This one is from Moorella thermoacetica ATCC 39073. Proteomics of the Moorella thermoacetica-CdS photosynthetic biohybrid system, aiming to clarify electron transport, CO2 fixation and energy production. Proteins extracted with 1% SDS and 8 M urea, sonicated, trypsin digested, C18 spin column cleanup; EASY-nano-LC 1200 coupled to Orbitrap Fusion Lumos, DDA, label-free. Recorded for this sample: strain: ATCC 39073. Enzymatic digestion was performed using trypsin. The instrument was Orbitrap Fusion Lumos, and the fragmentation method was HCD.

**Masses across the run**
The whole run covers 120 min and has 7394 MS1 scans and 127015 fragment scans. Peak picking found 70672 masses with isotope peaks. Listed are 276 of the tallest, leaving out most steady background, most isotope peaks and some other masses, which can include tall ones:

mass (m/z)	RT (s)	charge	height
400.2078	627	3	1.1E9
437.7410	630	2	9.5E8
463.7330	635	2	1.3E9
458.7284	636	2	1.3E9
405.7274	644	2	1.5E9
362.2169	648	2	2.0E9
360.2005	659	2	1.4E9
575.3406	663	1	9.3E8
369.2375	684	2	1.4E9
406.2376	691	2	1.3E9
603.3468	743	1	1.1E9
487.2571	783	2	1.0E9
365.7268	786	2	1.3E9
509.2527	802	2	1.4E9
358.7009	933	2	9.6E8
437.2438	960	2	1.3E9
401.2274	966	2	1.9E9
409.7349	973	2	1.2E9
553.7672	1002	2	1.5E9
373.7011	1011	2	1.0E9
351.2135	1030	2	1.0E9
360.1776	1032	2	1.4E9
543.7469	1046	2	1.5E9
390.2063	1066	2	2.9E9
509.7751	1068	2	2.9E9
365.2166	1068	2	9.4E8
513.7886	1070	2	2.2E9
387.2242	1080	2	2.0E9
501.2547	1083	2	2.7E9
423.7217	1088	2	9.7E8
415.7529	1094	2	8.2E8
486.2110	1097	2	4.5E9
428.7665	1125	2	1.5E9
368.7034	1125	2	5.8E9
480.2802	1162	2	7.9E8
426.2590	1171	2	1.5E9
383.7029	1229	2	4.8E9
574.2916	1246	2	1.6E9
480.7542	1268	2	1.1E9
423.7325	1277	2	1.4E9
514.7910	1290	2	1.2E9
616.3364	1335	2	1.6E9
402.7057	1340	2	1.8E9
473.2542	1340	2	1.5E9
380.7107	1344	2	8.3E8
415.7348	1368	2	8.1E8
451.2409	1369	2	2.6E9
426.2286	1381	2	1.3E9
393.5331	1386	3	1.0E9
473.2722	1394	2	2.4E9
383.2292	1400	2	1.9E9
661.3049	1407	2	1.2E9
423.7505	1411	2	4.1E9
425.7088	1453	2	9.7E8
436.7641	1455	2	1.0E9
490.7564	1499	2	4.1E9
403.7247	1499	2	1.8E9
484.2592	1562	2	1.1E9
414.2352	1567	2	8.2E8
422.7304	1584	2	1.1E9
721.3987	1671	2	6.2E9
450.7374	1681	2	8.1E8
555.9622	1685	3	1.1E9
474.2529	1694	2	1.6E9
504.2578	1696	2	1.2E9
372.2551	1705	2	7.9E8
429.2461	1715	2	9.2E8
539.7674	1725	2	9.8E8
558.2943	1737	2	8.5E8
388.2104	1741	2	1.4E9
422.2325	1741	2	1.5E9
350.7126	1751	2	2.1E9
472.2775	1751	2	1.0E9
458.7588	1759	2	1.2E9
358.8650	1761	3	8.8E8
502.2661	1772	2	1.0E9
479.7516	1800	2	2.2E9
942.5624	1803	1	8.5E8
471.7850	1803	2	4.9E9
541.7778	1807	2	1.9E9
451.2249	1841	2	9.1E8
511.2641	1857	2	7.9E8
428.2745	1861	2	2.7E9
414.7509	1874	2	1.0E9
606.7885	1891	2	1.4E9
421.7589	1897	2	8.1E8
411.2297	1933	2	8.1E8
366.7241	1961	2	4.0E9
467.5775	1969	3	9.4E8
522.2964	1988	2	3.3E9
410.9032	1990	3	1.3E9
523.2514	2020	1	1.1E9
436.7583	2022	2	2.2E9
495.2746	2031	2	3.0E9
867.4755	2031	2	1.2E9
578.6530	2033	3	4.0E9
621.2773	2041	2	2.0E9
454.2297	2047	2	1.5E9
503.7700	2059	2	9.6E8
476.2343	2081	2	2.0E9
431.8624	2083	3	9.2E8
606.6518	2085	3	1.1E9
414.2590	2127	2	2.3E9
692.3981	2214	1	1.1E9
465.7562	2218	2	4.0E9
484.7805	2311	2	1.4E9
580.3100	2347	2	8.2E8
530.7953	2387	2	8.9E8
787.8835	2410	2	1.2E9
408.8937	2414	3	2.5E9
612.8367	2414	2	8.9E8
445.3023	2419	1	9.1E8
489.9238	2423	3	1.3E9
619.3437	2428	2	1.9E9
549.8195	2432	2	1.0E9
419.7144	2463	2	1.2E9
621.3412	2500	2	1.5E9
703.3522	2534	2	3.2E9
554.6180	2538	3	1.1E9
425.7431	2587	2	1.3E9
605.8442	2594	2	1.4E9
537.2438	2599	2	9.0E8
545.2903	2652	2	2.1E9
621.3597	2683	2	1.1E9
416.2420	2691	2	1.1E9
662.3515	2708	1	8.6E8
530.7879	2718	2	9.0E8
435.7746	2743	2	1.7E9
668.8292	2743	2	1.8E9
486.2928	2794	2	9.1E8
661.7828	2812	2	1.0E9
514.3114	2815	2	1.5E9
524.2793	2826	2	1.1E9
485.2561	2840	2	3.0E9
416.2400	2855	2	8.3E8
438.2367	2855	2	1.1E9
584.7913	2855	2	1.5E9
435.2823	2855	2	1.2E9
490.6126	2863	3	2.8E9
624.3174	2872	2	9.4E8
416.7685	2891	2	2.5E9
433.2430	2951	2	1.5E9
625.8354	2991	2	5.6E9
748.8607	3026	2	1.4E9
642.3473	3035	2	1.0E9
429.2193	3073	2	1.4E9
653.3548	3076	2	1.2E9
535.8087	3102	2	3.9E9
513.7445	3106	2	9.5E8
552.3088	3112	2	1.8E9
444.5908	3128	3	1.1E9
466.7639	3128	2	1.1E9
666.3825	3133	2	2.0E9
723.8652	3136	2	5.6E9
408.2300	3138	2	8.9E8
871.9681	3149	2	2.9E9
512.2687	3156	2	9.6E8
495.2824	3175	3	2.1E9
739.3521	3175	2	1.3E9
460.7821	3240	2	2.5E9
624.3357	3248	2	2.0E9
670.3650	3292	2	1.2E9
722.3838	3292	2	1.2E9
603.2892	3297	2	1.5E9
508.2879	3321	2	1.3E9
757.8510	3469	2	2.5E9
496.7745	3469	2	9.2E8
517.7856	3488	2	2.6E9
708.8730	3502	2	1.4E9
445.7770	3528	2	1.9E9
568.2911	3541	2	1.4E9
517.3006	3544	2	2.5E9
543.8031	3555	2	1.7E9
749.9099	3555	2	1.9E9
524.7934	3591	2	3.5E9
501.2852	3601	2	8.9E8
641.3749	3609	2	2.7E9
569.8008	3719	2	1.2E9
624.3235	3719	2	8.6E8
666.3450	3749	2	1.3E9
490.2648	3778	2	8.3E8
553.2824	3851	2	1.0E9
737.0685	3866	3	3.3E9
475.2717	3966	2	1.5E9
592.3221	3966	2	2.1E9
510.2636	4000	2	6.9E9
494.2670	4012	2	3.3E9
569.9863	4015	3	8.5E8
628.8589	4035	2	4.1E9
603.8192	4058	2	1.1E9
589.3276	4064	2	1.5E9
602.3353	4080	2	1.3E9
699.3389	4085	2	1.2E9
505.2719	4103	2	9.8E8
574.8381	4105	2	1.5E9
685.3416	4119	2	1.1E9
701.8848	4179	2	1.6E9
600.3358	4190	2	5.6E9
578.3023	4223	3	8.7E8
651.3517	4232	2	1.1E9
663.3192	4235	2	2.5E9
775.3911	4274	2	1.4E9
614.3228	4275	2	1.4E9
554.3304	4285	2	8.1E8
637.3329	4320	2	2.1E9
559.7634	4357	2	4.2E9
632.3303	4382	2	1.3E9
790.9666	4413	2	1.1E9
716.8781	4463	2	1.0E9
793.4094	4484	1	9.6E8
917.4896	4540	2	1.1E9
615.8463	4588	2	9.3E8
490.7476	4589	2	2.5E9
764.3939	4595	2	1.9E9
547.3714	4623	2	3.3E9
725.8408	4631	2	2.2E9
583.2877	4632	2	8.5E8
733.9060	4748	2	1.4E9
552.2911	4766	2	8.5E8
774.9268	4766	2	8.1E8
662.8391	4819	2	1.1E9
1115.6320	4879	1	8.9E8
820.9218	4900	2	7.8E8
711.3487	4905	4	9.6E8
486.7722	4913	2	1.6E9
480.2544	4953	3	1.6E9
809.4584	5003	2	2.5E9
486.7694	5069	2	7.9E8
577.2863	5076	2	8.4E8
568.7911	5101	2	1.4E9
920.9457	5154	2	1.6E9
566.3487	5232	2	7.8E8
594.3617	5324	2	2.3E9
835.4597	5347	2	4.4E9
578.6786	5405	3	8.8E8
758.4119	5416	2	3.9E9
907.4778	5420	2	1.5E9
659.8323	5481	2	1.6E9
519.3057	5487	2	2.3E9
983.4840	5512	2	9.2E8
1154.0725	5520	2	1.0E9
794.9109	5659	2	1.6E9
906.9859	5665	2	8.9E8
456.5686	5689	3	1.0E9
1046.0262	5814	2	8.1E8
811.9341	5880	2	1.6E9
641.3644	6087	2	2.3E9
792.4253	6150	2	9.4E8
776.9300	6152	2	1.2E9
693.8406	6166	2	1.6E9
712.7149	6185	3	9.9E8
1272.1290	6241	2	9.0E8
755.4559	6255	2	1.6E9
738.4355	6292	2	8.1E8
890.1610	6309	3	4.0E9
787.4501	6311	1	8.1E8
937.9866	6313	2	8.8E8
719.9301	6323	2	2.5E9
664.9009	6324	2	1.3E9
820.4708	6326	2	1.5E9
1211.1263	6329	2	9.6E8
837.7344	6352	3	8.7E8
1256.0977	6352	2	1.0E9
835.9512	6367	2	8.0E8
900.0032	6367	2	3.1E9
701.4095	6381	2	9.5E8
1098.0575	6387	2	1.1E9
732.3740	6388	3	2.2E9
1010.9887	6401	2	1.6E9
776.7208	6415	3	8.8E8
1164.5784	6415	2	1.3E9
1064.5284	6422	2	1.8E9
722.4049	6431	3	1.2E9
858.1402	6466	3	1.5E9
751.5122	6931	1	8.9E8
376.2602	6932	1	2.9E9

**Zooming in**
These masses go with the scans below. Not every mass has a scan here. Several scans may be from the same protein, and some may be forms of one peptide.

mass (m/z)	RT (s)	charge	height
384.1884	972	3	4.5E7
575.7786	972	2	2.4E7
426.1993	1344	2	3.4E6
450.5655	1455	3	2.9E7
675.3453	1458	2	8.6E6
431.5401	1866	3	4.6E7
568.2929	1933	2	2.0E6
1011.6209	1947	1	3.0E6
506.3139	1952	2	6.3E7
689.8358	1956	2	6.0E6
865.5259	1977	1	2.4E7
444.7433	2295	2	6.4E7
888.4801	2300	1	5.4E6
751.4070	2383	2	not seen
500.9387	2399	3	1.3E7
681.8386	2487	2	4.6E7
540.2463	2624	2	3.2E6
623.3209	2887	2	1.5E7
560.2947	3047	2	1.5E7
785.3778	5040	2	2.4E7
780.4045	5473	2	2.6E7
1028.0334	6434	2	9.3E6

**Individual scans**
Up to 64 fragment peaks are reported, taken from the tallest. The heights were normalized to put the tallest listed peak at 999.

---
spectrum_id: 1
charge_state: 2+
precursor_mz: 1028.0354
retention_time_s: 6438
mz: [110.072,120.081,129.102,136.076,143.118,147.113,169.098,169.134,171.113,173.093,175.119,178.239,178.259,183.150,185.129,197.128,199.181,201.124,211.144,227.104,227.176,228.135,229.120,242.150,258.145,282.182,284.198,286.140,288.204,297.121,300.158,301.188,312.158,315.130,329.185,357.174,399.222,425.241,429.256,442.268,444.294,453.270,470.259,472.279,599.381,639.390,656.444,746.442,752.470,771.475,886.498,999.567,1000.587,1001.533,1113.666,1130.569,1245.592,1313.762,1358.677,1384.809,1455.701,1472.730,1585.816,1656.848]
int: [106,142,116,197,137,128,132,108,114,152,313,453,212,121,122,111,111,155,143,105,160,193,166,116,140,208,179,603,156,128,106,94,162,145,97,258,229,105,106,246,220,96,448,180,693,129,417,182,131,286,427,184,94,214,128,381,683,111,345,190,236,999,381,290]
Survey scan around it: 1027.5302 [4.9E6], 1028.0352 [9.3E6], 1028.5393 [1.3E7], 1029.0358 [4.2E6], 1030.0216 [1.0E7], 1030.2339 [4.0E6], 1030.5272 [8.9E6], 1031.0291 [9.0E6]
Rank 1: DGLLAINLDEDDDLVGVLR [99%]
Assignments:
* 175.119 = y1
* 288.204 = y2
* 444.294 = y4
* 656.444 = y6
* 771.475 = y7
* 886.498 = y8
* 1001.533 = y9
* 1130.569 = y10
* 1245.592 = y11
* 1358.677 = y12
* 1472.730 = y13
* 1585.816 = y14
* 1656.848 = y15
* 286.140 = b3
* 399.222 = b4
* 470.259 = b5
* 1455.701 = y13-NH3
* 258.145 = a3
* 442.268 = a5
* 143.118 = int GL-CO
* 171.113 = int GL
* 185.129 = int LA
* 199.181 = int LL-CO
* 201.124 = int LD-CO
* 227.176 = int LL
* 228.135 = int IN
* 229.120 = int LD
* 284.198 = int GLL

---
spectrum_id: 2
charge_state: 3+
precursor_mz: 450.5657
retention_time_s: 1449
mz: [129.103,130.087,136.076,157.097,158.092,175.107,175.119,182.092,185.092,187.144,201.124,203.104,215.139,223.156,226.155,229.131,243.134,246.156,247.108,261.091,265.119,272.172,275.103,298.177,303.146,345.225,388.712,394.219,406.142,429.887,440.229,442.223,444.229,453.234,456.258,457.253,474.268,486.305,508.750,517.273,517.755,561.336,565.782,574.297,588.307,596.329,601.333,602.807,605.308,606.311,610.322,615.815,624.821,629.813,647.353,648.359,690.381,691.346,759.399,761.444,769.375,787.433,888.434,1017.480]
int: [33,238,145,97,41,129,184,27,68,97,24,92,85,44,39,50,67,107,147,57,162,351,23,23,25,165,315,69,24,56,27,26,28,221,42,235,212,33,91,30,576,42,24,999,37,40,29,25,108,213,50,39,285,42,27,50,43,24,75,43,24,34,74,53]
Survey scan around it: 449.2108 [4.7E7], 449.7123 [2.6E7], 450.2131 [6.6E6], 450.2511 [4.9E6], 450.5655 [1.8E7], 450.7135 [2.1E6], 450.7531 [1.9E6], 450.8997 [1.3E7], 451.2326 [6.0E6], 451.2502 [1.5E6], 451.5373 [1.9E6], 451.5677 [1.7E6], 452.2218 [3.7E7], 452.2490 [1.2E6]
Rank 1: TTLEEYRPQGR [99%]
Assignments:
* 175.119 = y1
* 457.253 = y4
* 229.131 = y4^2
* 388.712 = y6^2
* 453.234 = y7^2
* 517.755 = y8^2
* 574.297 = y9^2
* 624.821 = y10^2
* 203.104 = b2
* 158.092 = y1-NH3
* 440.229 = y4-NH3
* 596.329 = y5-NH3
* 888.434 = y7-NH3
* 444.229 = y7-H2O^2
* 1017.480 = y8-NH3
* 508.750 = y8-H2O^2
* 565.782 = y9-NH3^2
* 615.815 = y10-H2O^2
* 185.092 = b2-H2O
* 298.177 = b3-H2O
* 175.107 = a2
* 187.144 = int TL-CO
* 215.139 = int TL
* 243.134 = int LE
* 136.076 = imm. Y

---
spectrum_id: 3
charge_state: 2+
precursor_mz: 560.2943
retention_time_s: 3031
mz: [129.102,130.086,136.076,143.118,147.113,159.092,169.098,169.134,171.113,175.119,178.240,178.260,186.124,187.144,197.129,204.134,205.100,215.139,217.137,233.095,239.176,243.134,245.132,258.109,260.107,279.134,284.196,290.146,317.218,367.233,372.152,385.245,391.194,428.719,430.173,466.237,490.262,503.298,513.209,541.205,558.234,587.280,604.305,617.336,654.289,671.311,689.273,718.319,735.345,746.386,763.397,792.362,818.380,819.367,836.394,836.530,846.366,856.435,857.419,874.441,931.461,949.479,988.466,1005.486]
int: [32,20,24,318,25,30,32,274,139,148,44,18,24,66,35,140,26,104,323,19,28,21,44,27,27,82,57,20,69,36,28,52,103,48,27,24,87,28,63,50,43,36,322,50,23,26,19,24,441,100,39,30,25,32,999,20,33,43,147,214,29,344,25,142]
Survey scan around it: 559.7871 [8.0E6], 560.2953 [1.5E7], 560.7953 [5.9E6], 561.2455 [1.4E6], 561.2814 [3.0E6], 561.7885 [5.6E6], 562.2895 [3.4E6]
Rank 1: GIITMNVTDR [99%]
Assignments:
* 175.119 = y1
* 290.146 = y2
* 391.194 = y3
* 490.262 = y4
* 604.305 = y5
* 735.345 = y6
* 836.394 = y7
* 949.479 = y8
* 171.113 = b2
* 284.196 = b3
* 385.245 = b4
* 587.280 = y5-NH3
* 718.319 = y6-NH3
* 818.380 = y7-H2O
* 819.367 = y7-NH3
* 931.461 = y8-H2O
* 466.237 = y8-H2O^2
* 367.233 = b4-H2O
* 143.118 = a2
* 187.144 = int IT-CO
* 197.129 = int IT-H2O
* 205.100 = int TM-CO
* 215.139 = int IT
* 233.095 = int TM
Likely co-fragmented peptide: IMQENWIGK (2+, m/z 559.79): y1 147.113, y2 204.134, b2 245.132, y3 317.218, y4 503.298, y6 746.386, y7 874.441, y8 1005.486

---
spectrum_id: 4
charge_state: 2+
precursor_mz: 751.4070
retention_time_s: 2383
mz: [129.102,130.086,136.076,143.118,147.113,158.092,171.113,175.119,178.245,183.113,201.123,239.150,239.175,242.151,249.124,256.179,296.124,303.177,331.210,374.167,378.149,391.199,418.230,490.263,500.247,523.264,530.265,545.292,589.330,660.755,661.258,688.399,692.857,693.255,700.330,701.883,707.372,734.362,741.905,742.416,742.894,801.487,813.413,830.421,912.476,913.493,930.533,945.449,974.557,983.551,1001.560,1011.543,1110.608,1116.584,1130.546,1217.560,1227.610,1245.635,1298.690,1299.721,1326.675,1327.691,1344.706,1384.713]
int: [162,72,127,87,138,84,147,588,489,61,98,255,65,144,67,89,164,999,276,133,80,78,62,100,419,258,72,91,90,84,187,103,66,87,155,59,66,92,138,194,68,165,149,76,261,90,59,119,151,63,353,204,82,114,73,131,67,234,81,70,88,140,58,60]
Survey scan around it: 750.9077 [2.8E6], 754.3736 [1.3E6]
Rank 1: VREDAELVVVSER as its M+1 isotope [99%]
Assignments:
* 175.119 = y1
* 391.199 = y3
* 490.263 = y4
* 589.330 = y5
* 688.399 = y6
* 801.487 = y7
* 930.533 = y8
* 1001.560 = y9
* 1116.584 = y10
* 1245.635 = y11
* 256.179 = b2
* 500.247 = b4
* 700.330 = b6
* 813.413 = b7
* 912.476 = b8
* 1011.543 = b9
* 1110.608 = b10
* 1326.675 = b12
* 158.092 = y1-NH3
* 374.167 = y3-NH3
* 913.493 = y8-NH3
* 983.551 = y9-H2O
* 1227.610 = y11-H2O
* 1384.713 = y12-NH3
* 692.857 = y12-NH3^2
* 239.150 = b2-NH3
* 1298.690 = a12
* 741.905 = parent-H2O^2

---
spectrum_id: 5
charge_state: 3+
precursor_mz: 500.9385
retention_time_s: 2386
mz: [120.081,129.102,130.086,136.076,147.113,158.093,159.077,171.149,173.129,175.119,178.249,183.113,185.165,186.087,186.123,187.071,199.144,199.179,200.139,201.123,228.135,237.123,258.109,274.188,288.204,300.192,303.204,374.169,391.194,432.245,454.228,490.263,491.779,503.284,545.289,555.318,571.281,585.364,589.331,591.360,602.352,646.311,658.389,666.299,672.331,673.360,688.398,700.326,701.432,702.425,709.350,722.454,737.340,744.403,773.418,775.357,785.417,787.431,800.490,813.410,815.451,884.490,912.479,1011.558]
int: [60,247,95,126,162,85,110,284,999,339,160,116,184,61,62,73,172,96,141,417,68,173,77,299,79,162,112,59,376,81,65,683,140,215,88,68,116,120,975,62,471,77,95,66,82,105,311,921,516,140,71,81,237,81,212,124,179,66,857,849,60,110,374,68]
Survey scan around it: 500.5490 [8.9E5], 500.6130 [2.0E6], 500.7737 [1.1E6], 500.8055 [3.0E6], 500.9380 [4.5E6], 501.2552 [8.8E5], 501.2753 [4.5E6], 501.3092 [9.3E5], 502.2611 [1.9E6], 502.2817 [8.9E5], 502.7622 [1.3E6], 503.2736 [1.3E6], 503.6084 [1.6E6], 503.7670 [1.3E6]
Rank 1: VREDAELVVVSER [99%]
Assignments:
* 175.119 = y1
* 391.194 = y3
* 490.263 = y4
* 589.331 = y5
* 688.398 = y6
* 571.281 = b5
* 700.326 = b6
* 813.410 = b7
* 912.479 = b8
* 158.093 = y1-NH3
* 374.169 = y3-NH3
* 237.123 = y4-NH3^2
* 120.081 = b2-NH3^2
* 672.331 = a6
* 785.417 = a7
* 884.490 = a8

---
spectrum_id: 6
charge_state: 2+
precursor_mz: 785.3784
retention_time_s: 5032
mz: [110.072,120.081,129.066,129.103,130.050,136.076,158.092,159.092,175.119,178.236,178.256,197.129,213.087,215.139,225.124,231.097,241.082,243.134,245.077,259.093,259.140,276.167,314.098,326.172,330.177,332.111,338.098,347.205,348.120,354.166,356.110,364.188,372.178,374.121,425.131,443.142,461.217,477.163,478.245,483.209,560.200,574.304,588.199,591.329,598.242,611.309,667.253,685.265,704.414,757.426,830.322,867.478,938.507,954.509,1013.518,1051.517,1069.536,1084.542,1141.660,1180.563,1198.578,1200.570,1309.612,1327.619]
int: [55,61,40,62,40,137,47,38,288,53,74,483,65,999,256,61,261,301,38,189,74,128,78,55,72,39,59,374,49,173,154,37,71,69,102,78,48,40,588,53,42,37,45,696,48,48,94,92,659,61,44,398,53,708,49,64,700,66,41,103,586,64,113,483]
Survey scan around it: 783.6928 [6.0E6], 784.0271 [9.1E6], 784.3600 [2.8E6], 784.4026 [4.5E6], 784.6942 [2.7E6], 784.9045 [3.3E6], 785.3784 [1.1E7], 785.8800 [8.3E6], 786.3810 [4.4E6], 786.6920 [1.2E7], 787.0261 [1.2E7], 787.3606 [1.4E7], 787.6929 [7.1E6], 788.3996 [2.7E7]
Rank 1: ELEEDSYLLMATR [99%]
Assignments:
* 175.119 = y1
* 276.167 = y2
* 347.205 = y3
* 478.245 = y4
* 591.329 = y5
* 704.414 = y6
* 867.478 = y7
* 954.509 = y8
* 1069.536 = y9
* 1198.578 = y10
* 1327.619 = y11
* 243.134 = b2
* 372.178 = b3
* 158.092 = y1-NH3
* 259.140 = y2-NH3
* 330.177 = y3-NH3
* 461.217 = y4-NH3
* 574.304 = y5-NH3
* 1051.517 = y9-H2O
* 1180.563 = y10-H2O
* 1309.612 = y11-H2O
* 225.124 = b2-H2O
* 354.166 = b3-H2O
* 483.209 = b4-H2O
* 598.242 = b5-H2O
* 685.265 = b6-H2O
* 215.139 = a2
* 231.097 = int EE-CO
* 241.082 = int EE-H2O
* 245.077 = int ED
* 259.093 = int EE
* 314.098 = int EDS-H2O
* 332.111 = int EDS
* 356.110 = int EED-H2O
* 364.188 = int SYL
* 374.121 = int EED
* 136.076 = imm. Y

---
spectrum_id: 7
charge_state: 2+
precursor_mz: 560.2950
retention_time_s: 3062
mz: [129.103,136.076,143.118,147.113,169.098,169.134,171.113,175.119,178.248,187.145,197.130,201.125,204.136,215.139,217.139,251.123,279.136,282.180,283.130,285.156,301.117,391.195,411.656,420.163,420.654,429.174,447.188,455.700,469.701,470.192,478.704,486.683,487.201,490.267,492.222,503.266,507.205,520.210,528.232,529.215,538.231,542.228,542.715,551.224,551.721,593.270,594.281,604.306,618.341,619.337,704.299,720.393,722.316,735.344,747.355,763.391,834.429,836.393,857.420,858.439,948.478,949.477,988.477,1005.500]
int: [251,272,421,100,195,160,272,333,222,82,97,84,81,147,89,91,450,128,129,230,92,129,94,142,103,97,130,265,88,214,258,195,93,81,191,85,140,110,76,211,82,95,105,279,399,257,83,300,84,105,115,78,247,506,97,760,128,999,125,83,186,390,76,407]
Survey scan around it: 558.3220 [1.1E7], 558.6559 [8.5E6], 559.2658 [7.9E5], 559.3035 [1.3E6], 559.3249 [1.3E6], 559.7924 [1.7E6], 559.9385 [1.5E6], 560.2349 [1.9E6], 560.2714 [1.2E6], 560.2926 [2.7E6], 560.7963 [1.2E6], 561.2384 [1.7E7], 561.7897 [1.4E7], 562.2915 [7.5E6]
Same precursor as scan 3. Recurring here: scan 3's b2, y1, y3, y4, y5, y6, y7 and y8.
Rank 1: GIITMNVTDR [99%]
Assignments:
* 175.119 = y1
* 391.195 = y3
* 490.267 = y4
* 604.306 = y5
* 735.344 = y6
* 836.393 = y7
* 949.477 = y8
* 171.113 = b2
* 143.118 = a2
Likely co-fragmented peptide: LKELEDEVETGMER (3+, m/z 559.94): y4 492.222, y5 593.270, y6 722.316, b7 857.420

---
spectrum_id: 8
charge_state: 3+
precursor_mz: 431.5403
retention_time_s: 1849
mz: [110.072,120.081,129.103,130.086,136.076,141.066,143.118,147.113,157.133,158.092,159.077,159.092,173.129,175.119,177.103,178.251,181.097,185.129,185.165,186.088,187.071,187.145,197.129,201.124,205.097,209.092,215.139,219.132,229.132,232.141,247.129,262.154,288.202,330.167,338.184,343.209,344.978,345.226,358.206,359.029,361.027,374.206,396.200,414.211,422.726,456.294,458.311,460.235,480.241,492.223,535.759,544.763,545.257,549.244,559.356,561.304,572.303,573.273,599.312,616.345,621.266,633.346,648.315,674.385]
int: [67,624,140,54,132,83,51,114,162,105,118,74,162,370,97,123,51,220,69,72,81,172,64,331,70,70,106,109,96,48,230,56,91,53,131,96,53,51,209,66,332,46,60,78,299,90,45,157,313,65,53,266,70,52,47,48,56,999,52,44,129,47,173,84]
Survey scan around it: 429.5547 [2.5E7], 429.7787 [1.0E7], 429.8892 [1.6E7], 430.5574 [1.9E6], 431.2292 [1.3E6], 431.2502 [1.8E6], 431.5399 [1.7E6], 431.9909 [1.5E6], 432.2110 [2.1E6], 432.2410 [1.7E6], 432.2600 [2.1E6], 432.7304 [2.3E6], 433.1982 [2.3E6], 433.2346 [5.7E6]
Rank 1: FGEDEVRPMGR [99%]
Assignments:
* 175.119 = y1
* 232.141 = y2
* 460.235 = y4
* 358.206 = y6^2
* 422.726 = y7^2
* 480.241 = y8^2
* 544.763 = y9^2
* 573.273 = y10^2
* 205.097 = b2
* 158.092 = y1-NH3
* 599.312 = y5-NH3
* 414.211 = y7-NH3^2
* 535.759 = y9-H2O^2
* 177.103 = a2
* 159.077 = int GE-CO
* 187.071 = int GE
* 120.081 = imm. F

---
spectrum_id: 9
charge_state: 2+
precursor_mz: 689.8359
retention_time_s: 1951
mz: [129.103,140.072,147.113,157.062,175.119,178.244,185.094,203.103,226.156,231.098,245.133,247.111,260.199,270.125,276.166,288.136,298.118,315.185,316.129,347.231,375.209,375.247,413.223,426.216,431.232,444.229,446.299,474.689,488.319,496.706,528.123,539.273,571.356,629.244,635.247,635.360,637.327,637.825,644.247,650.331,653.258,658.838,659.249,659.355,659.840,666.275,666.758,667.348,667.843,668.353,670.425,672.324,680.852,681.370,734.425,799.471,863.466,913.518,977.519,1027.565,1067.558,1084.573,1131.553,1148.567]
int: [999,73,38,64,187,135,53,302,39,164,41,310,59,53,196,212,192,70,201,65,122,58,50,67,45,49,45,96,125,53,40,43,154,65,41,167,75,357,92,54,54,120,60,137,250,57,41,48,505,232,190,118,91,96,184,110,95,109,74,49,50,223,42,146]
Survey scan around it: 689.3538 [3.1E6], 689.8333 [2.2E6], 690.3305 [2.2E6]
Rank 1: TEGNNEVM[+15.9949]LVTR [99%]
Assignments:
* 175.119 = y1
* 276.166 = y2
* 488.319 = y4
* 635.360 = y5
* 734.425 = y6
* 863.466 = y7
* 977.519 = y8
* 1148.567 = y10
* 231.098 = b2
* 571.356 = y5-CH4SO
* 670.425 = y6-CH4SO
* 799.471 = y7-CH4SO
* 1084.573 = y10-CH4SO
* 1131.553 = y10-NH3
* 203.103 = a2

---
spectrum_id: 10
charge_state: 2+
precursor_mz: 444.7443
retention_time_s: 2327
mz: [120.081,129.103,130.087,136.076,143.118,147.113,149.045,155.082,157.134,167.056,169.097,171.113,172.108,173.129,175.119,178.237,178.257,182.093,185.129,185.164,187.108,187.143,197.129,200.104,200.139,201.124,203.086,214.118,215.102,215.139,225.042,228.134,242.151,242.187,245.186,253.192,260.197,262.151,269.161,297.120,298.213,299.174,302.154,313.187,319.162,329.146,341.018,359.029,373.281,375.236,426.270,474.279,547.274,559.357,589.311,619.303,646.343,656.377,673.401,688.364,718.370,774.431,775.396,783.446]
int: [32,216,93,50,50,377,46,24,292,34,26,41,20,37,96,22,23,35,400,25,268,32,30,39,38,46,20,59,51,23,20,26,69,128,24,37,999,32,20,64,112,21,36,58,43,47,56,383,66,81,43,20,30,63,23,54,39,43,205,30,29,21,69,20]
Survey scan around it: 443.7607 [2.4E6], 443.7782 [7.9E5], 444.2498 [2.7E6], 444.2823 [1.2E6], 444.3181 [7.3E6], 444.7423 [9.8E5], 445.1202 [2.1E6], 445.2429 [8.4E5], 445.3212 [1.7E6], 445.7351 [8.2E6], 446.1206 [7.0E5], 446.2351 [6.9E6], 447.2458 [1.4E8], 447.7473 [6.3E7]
Rank 1: LGVEDISR [90%]
Assignments:
* 175.119 = y1
* 262.151 = y2
* 375.236 = y3
* 619.303 = y5
* 718.370 = y6
* 775.396 = y7
* 171.113 = b2
* 143.118 = a2
* 242.187 = a3

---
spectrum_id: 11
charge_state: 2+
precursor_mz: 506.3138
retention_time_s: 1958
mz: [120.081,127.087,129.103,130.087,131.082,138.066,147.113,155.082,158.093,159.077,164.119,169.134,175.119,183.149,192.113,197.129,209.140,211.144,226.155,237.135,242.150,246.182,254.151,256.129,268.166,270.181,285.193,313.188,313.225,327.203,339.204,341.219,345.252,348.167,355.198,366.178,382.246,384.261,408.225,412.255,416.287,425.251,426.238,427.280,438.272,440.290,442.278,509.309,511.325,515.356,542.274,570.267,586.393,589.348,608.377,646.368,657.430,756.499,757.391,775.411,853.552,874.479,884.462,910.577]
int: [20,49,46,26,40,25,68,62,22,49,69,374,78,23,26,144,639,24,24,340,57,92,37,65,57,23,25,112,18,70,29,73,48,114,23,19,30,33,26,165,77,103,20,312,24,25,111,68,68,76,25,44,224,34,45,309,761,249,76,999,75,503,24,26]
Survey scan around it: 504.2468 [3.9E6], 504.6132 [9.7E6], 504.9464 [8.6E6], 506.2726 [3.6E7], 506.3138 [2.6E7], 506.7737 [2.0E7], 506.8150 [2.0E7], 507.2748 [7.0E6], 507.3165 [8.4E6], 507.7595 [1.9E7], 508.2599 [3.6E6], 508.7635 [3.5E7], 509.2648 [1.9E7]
Rank 1: TGPVAAVAVVK [99%]
Assignments:
* 147.113 = y1
* 246.182 = y2
* 345.252 = y3
* 416.287 = y4
* 515.356 = y5
* 586.393 = y6
* 657.430 = y7
* 756.499 = y8
* 853.552 = y9
* 427.280 = y9^2
* 910.577 = y10
* 159.077 = b2
* 256.129 = b3
* 355.198 = b4
* 426.238 = b5
* 129.103 = y1-H2O
* 130.087 = y1-NH3
* 408.225 = b5-H2O
* 131.082 = a2
* 327.203 = a4
* 242.150 = int VAA
* 254.151 = int GPV
* 268.166 = int PVA
* 270.181 = int VAV
* 313.188 = int AAVA
* 339.204 = int PVAA
* 341.219 = int VAAV
* 438.272 = int PVAAV
* 509.309 = int PVAAVA
Likely co-fragmented peptide: HVEGFPLGR (2+, m/z 506.27): y1 175.119, b2 237.135, b3 366.178, y4 442.278, b5 570.267, y5 589.348, y6 646.368, y7 775.411, y8 874.479

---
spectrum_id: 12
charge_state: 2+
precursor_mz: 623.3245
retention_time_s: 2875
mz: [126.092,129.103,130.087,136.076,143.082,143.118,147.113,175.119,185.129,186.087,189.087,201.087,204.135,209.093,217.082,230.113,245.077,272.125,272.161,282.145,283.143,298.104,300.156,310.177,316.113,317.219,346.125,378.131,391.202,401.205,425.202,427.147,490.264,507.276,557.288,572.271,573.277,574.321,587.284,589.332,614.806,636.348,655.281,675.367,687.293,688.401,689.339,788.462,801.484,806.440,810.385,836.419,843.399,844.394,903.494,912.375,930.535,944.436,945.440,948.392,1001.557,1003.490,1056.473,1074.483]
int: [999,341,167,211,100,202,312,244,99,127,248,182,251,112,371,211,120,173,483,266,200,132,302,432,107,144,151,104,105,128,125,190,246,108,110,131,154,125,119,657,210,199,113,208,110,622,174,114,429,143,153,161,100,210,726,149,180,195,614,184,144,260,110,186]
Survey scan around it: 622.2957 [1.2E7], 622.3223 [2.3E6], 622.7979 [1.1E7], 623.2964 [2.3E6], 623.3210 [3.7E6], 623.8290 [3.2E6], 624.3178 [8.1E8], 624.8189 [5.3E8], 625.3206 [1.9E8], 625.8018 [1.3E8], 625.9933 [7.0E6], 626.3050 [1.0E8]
Against scan 5, this peptide measures about 255.16 Da lighter. The peaks in common include that scan's y1, y4, y5 and y6. Moved by the same mass: scan 5's b5 to 316.113 (b3 here).
Rank 1: EDAELVVVSER [90%]
Assignments:
* 175.119 = y1
* 490.264 = y4
* 589.332 = y5
* 688.401 = y6
* 801.484 = y7
* 930.535 = y8
* 1001.557 = y9
* 245.077 = b2
* 316.113 = b3
* 298.104 = b3-H2O
* 427.147 = b4-H2O
* 217.082 = a2
* 614.806 = parent-NH3^2

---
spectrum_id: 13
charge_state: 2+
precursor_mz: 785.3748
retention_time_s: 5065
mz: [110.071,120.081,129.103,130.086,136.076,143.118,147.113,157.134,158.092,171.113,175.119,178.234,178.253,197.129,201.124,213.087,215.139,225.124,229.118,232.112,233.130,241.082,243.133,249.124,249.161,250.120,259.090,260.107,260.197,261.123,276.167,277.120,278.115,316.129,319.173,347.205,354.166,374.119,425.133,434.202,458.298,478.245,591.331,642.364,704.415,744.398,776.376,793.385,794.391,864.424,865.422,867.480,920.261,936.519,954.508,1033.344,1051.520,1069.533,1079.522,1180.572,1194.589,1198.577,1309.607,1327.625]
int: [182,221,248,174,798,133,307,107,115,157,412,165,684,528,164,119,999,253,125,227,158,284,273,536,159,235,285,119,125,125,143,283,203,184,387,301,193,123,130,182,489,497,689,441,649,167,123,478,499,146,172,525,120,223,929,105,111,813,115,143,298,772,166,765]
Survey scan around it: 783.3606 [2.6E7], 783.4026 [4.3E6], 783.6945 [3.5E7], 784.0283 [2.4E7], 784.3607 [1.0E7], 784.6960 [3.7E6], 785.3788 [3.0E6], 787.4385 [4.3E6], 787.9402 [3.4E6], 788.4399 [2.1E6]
Same precursor as scan 6. The peaks in common include that scan's y4, y5, y6, y7, y8, y9, y10 and y11.
Rank 1: ELEEDSYLLMATR [99%]
Assignments:
* 175.119 = y1
* 276.167 = y2
* 347.205 = y3
* 478.245 = y4
* 591.331 = y5
* 704.415 = y6
* 867.480 = y7
* 954.508 = y8
* 1069.533 = y9
* 1198.577 = y10
* 1327.625 = y11
* 243.133 = b2
* 158.092 = y1-NH3
* 1051.520 = y9-H2O
* 1180.572 = y10-H2O
* 1309.607 = y11-H2O
* 225.124 = b2-H2O
* 354.166 = b3-H2O
* 215.139 = a2
* 776.376 = parent-H2O^2
* 374.119 = int EED
* 136.076 = imm. Y

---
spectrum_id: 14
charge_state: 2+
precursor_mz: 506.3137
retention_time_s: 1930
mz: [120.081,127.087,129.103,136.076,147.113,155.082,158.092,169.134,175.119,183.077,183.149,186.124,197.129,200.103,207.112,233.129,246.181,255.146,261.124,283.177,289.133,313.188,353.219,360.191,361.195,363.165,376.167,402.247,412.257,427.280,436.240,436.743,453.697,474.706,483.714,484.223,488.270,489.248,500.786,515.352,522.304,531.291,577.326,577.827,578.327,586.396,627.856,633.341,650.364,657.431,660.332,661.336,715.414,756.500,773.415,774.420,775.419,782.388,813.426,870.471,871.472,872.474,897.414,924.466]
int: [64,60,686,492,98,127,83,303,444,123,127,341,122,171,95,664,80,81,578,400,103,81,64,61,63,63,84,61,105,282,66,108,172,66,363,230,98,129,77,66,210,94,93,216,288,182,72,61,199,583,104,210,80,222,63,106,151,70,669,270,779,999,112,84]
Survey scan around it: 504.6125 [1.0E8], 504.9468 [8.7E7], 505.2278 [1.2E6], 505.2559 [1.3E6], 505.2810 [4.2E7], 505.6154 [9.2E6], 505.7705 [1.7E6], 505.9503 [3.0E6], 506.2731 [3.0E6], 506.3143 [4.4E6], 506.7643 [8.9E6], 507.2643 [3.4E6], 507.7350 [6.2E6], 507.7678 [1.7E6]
Same precursor as scan 11 and at about the same time. Shared peaks include that scan's y1, y2, y5, y6, y7, y8 and y9^2.
Rank 1: TGPVAAVAVVK [90%]
Assignments:
* 147.113 = y1
* 246.181 = y2
* 515.352 = y5
* 586.396 = y6
* 657.431 = y7
* 756.500 = y8
* 427.280 = y9^2
* 129.103 = y1-H2O
* 578.327 = b7-H2O
Likely co-fragmented peptide: AQYQALYR (2+, m/z 506.76): y1 175.119, b2 200.103, b3 363.165, y4 522.304, y5 650.364, y6 813.426

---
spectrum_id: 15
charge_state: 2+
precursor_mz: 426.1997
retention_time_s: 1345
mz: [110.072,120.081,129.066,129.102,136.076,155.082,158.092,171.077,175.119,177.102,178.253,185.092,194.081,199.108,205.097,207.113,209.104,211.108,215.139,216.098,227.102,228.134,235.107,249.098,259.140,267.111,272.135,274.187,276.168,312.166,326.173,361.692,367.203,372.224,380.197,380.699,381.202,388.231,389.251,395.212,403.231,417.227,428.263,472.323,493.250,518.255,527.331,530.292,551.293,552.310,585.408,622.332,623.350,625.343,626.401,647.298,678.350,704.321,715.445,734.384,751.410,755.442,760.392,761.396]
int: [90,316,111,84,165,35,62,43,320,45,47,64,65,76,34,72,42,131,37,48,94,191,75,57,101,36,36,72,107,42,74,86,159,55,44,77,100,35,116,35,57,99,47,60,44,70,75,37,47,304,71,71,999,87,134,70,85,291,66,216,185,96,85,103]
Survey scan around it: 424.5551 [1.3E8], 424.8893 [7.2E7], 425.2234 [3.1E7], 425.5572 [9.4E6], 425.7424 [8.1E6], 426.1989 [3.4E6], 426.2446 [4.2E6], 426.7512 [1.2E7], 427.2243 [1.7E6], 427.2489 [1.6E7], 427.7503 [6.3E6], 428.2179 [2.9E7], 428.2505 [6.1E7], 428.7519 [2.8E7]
Rank 1: FGEDEVR [99%]
Assignments:
* 175.119 = y1
* 274.187 = y2
* 403.231 = y3
* 518.255 = y4
* 647.298 = y5
* 704.321 = y6
* 205.097 = b2
* 158.092 = y1-NH3
* 177.102 = a2
* 120.081 = imm. F

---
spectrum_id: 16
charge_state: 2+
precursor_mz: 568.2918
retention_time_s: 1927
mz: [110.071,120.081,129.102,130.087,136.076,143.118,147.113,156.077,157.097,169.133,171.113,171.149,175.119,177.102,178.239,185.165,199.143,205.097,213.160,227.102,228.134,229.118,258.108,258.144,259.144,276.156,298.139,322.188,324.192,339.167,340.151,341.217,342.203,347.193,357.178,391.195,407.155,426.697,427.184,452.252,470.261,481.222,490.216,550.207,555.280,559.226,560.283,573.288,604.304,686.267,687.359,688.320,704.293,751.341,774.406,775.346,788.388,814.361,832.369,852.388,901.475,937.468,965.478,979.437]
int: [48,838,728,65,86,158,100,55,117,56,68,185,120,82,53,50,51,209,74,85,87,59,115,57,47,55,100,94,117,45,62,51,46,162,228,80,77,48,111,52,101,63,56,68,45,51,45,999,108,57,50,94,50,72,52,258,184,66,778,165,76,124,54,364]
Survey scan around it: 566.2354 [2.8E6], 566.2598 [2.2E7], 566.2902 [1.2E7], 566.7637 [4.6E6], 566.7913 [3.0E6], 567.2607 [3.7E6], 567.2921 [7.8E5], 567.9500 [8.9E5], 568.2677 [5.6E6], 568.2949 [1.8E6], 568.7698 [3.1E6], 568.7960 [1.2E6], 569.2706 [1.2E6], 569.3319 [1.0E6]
Compared with scan 7, the neutral mass is about 15.99 Da heavier. Shared peaks include scan 7's b2, y1, y3 and y5. Shifted by that mass: that scan's y6 to 751.341, y7 to 852.388, y8 to 965.478.
Rank 1: GIITM[+15.9949]NVTDR [90%]
Assignments:
* 175.119 = y1
* 391.195 = y3
* 604.304 = y5
* 751.341 = y6
* 852.388 = y7
* 426.697 = y7^2
* 965.478 = y8
* 171.113 = b2
* 788.388 = y7-CH4SO
* 901.475 = y8-CH4SO
* 143.118 = a2

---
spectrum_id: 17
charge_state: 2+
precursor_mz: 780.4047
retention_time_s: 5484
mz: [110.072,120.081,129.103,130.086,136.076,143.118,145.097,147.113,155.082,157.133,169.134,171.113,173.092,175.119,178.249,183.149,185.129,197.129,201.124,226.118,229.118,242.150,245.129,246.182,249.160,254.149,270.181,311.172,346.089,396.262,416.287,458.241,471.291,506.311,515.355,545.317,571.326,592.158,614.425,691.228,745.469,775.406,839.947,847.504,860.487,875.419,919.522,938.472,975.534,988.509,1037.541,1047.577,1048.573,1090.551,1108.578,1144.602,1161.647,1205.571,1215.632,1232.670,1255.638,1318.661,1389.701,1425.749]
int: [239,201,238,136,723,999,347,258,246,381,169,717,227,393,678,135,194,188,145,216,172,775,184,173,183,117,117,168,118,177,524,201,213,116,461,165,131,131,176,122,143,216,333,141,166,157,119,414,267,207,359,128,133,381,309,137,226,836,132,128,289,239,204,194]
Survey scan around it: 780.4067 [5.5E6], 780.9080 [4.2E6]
Rank 1: GIALDDDDMVVGLVK [99%]
Assignments:
* 147.113 = y1
* 246.182 = y2
* 416.287 = y4
* 515.355 = y5
* 614.425 = y6
* 745.469 = y7
* 860.487 = y8
* 975.534 = y9
* 1090.551 = y10
* 1205.571 = y11
* 1318.661 = y12
* 1389.701 = y13
* 171.113 = b2
* 242.150 = b3
* 129.103 = y1-H2O
* 130.086 = y1-NH3
* 143.118 = a2
* 270.181 = int VGL
* 346.089 = int DDD

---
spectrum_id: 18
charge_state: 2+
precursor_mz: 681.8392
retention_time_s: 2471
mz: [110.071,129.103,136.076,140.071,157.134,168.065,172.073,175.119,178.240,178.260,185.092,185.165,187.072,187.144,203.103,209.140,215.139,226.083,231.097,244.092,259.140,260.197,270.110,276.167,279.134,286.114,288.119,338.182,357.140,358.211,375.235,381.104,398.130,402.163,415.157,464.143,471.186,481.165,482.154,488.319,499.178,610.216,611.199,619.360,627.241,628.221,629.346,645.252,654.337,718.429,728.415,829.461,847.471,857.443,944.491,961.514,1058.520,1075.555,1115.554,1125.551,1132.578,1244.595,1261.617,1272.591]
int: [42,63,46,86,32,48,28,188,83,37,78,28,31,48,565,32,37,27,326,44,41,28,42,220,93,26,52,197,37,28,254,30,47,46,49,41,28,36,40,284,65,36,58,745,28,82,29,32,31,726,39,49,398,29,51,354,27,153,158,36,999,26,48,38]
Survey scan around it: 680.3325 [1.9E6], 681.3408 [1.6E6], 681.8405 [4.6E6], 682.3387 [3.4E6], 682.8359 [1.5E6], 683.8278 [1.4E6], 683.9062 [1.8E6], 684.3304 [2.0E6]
Against scan 9, the neutral mass is about 15.99 Da lighter. Recurring here: that scan's b2, y1, y2 and y4. Moved by the same mass: that scan's y5 to 619.360, y6 to 718.429, y7 to 847.471, y8 to 961.514, y10 to 1132.578.
Rank 1: TEGNNEVMLVTR [99%]
Assignments:
* 175.119 = y1
* 276.167 = y2
* 375.235 = y3
* 488.319 = y4
* 619.360 = y5
* 718.429 = y6
* 847.471 = y7
* 961.514 = y8
* 1075.555 = y9
* 1132.578 = y10
* 1261.617 = y11
* 231.097 = b2
* 288.119 = b3
* 402.163 = b4
* 645.252 = b6
* 259.140 = y2-NH3
* 358.211 = y3-NH3
* 829.461 = y7-H2O
* 944.491 = y8-NH3
* 1115.554 = y10-NH3
* 1244.595 = y11-NH3
* 270.110 = b3-H2O
* 499.178 = b5-NH3
* 627.241 = b6-H2O
* 628.221 = b6-NH3
* 203.103 = a2
* 172.073 = int GN
* 187.072 = int EG
* 226.083 = int NE-H2O
* 244.092 = int NE
* 286.114 = int GNN
* 415.157 = int EGNN

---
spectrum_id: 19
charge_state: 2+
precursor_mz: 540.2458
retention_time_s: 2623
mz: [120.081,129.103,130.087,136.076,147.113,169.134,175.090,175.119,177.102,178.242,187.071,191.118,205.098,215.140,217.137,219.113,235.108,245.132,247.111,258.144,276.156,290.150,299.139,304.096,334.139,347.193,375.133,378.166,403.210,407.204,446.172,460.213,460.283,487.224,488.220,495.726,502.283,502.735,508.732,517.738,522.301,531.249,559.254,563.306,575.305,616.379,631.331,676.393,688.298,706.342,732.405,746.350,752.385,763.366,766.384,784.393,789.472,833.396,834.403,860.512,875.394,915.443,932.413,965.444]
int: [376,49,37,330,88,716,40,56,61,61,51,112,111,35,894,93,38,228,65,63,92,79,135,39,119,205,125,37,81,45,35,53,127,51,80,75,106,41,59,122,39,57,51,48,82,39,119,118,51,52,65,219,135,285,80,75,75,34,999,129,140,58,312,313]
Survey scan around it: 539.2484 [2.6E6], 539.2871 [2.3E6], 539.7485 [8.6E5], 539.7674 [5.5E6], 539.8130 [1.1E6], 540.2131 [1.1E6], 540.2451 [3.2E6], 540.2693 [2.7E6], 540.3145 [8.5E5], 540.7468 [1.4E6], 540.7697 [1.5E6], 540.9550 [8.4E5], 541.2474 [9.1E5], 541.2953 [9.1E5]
Relative to scan 15, the neutral mass is about 228.09 Da heavier. Recurring here: scan 15's b2. Shifted by that mass: that scan's y1 to 403.210 (y3 here), y2 to 502.283 (y4 here), y3 to 631.331 (y5 here), y4 to 746.350 (y6 here), y5 to 875.394 (y7 here).
Rank 1: FGEDEVRPM [99%]
Assignments:
* 247.111 = y2
* 403.210 = y3
* 502.283 = y4
* 631.331 = y5
* 746.350 = y6
* 875.394 = y7
* 932.413 = y8
* 205.098 = b2
* 334.139 = b3
* 177.102 = a2
* 120.081 = imm. F

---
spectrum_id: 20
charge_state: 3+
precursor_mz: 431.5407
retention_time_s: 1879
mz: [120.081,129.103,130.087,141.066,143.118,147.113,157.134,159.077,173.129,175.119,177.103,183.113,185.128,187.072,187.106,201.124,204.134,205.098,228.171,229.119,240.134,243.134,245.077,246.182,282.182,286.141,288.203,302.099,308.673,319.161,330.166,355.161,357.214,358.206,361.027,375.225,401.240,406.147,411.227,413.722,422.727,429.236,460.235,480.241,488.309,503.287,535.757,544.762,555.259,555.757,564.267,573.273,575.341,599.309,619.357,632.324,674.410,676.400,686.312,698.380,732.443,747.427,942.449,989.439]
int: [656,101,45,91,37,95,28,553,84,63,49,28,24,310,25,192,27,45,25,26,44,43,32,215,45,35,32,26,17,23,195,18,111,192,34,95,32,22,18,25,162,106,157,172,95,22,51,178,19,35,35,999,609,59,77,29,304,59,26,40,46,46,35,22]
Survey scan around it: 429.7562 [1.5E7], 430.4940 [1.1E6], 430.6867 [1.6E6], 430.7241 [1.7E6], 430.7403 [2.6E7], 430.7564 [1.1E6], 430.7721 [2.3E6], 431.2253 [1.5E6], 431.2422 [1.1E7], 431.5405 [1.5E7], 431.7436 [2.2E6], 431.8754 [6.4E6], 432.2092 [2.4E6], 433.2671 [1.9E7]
Same precursor as scan 8 and at about the same time. The peaks in common include scan 8's b2, y1, y4, y6^2, y7^2, y8^2, y9^2 and y10^2.
Rank 1: FGEDEVRPMGR [99%]
Assignments:
* 175.119 = y1
* 460.235 = y4
* 308.673 = y5^2
* 358.206 = y6^2
* 422.727 = y7^2
* 480.241 = y8^2
* 544.762 = y9^2
* 573.273 = y10^2
* 205.098 = b2
* 599.309 = y5-NH3
* 698.380 = y6-NH3
* 413.722 = y7-H2O^2
* 942.449 = y8-NH3
* 535.757 = y9-H2O^2
* 564.267 = y10-H2O^2
* 177.103 = a2
* 159.077 = int GE-CO
* 187.072 = int GE
* 201.124 = int EV-CO
* 229.119 = int EV
* 245.077 = int ED
* 302.099 = int GED
* 120.081 = imm. F

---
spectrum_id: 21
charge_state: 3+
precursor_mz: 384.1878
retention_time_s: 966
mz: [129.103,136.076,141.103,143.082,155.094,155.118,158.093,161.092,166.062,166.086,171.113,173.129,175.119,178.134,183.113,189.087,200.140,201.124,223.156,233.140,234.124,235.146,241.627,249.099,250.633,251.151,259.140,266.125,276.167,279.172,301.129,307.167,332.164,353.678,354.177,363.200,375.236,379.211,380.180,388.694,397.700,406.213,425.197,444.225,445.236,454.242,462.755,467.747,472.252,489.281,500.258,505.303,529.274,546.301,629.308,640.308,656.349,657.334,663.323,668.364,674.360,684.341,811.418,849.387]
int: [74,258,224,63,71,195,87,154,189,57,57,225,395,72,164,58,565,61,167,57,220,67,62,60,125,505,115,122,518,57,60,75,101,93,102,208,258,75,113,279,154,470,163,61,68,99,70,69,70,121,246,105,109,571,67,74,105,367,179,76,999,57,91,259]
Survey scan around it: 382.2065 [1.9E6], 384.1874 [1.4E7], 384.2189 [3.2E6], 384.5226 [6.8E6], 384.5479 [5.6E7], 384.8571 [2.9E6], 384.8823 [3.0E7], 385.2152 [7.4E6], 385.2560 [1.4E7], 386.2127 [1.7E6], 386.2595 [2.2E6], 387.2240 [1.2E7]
Rank 1: TSLGEYHTSR [98%]
Assignments:
* 175.119 = y1
* 363.200 = y3
* 500.258 = y4
* 250.633 = y4^2
* 663.323 = y5
* 332.164 = y5^2
* 849.387 = y7
* 425.197 = y7^2
* 189.087 = b2
* 158.093 = y1-NH3
* 241.627 = y4-H2O^2
* 161.092 = a2
* 136.076 = imm. Y

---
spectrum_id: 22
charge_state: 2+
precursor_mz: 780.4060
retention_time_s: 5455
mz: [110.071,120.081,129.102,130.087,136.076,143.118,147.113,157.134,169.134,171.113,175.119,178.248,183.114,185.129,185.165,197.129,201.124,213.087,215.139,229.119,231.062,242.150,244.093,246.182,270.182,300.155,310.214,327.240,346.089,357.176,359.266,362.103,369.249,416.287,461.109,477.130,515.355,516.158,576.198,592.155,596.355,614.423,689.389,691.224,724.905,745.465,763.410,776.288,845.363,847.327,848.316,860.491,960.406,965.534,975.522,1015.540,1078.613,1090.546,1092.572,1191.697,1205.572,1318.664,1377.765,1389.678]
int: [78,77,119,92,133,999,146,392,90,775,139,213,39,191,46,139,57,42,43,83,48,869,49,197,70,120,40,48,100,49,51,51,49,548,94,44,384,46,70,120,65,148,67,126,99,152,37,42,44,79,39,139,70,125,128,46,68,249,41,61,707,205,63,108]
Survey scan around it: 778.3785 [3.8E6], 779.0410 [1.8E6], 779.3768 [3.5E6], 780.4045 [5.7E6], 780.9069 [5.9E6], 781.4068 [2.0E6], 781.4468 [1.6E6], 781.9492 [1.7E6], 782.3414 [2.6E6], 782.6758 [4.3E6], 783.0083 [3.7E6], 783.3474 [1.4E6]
The same precursor as scan 17 and at about the same time. Recurring here: scan 17's y5, y6, y7, y8, y9, y10, y11 and y12.
Rank 1: GIALDDDDMVVGLVK [99%]
Assignments:
* 147.113 = y1
* 246.182 = y2
* 359.266 = y3
* 416.287 = y4
* 515.355 = y5
* 614.423 = y6
* 745.465 = y7
* 860.491 = y8
* 975.522 = y9
* 1090.546 = y10
* 1205.572 = y11
* 1318.664 = y12
* 171.113 = b2
* 242.150 = b3
* 129.102 = y1-H2O
* 130.087 = y1-NH3
* 143.118 = a2
* 157.134 = int IA-CO
* 185.129 = int IA
* 201.124 = int LD-CO
* 229.119 = int LD
* 231.062 = int DD
* 270.182 = int VGL
* 300.155 = int ALD
* 346.089 = int DDD
* 362.103 = int DDM
* 369.249 = int VVGL
* 477.130 = int DDDM

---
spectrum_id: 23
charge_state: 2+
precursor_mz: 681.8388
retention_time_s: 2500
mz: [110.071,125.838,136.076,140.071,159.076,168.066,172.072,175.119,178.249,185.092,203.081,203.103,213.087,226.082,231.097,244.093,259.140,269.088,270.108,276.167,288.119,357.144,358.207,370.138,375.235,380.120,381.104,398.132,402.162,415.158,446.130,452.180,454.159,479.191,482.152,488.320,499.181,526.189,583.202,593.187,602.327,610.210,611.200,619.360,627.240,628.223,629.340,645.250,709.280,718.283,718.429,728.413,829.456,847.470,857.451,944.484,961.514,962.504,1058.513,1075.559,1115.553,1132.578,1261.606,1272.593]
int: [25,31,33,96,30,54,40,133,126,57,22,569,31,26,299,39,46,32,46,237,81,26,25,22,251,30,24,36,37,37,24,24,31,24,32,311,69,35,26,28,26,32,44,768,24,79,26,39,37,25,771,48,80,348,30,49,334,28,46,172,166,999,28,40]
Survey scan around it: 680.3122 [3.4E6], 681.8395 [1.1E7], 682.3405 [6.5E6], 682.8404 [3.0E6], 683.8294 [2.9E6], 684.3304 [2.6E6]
The same precursor as scan 18 and at about the same time. Shared peaks include that scan's y3, y4, y5, y6, y7, y8, y9 and y10.
Rank 1: TEGNNEVMLVTR [99%]
Assignments:
* 175.119 = y1
* 276.167 = y2
* 375.235 = y3
* 488.320 = y4
* 619.360 = y5
* 718.429 = y6
* 847.470 = y7
* 961.514 = y8
* 1075.559 = y9
* 1132.578 = y10
* 231.097 = b2
* 288.119 = b3
* 402.162 = b4
* 645.250 = b6
* 259.140 = y2-NH3
* 358.207 = y3-NH3
* 829.456 = y7-H2O
* 944.484 = y8-NH3
* 1115.553 = y10-NH3
* 213.087 = b2-H2O
* 270.108 = b3-H2O
* 499.181 = b5-NH3
* 627.240 = b6-H2O
* 628.223 = b6-NH3
* 203.103 = a2
* 172.072 = int GN
* 226.082 = int NE-H2O
* 244.093 = int NE
* 415.158 = int EGNN

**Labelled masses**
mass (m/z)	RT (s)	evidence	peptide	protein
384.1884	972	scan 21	TSLGEYHTSR	gyrA
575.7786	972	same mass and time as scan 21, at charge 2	TSLGEYHTSR	gyrA
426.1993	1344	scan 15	FGEDEVR	gyrA
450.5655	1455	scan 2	TTLEEYRPQGR	gyrA
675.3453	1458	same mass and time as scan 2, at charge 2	TTLEEYRPQGR	gyrA
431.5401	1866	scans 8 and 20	FGEDEVRPMGR	gyrA
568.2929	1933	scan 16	GIITM[+15.9949]NVTDR	gyrA
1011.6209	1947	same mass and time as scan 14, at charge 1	TGPVAAVAVVK	gyrA
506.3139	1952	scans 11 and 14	TGPVAAVAVVK	gyrA
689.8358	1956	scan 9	TEGNNEVM[+15.9949]LVTR	gyrA
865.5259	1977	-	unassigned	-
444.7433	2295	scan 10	LGVEDISR	gyrA
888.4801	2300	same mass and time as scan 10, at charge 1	LGVEDISR	gyrA
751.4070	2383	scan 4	VREDAELVVVSER as its M+1 isotope	gyrA
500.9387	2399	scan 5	VREDAELVVVSER	gyrA
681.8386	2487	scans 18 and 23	TEGNNEVMLVTR	gyrA
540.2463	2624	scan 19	FGEDEVRPM	gyrA
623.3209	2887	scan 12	EDAELVVVSER	gyrA
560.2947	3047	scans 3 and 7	GIITMNVTDR	gyrA
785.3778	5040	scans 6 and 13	ELEEDSYLLMATR	gyrA
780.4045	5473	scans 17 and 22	GIALDDDDMVVGLVK	gyrA
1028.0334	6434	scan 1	DGLLAINLDEDDDLVGVLR	gyrA

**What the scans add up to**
- Scans 1, 2, 3, 4, 5, 6, 7, 8, 9, 10, 11, 12, 13, 14, 15, 16, 17, 18, 19, 20, 21, 22 and 23: 14 peptides of DNA gyrase subunit A (gyrA, Q2RMJ1). These scans cover residues 613-625, 632-641, 643-673, 680-690, 697-724, 730-740, 744-764 and 781-788 of its 814 residues.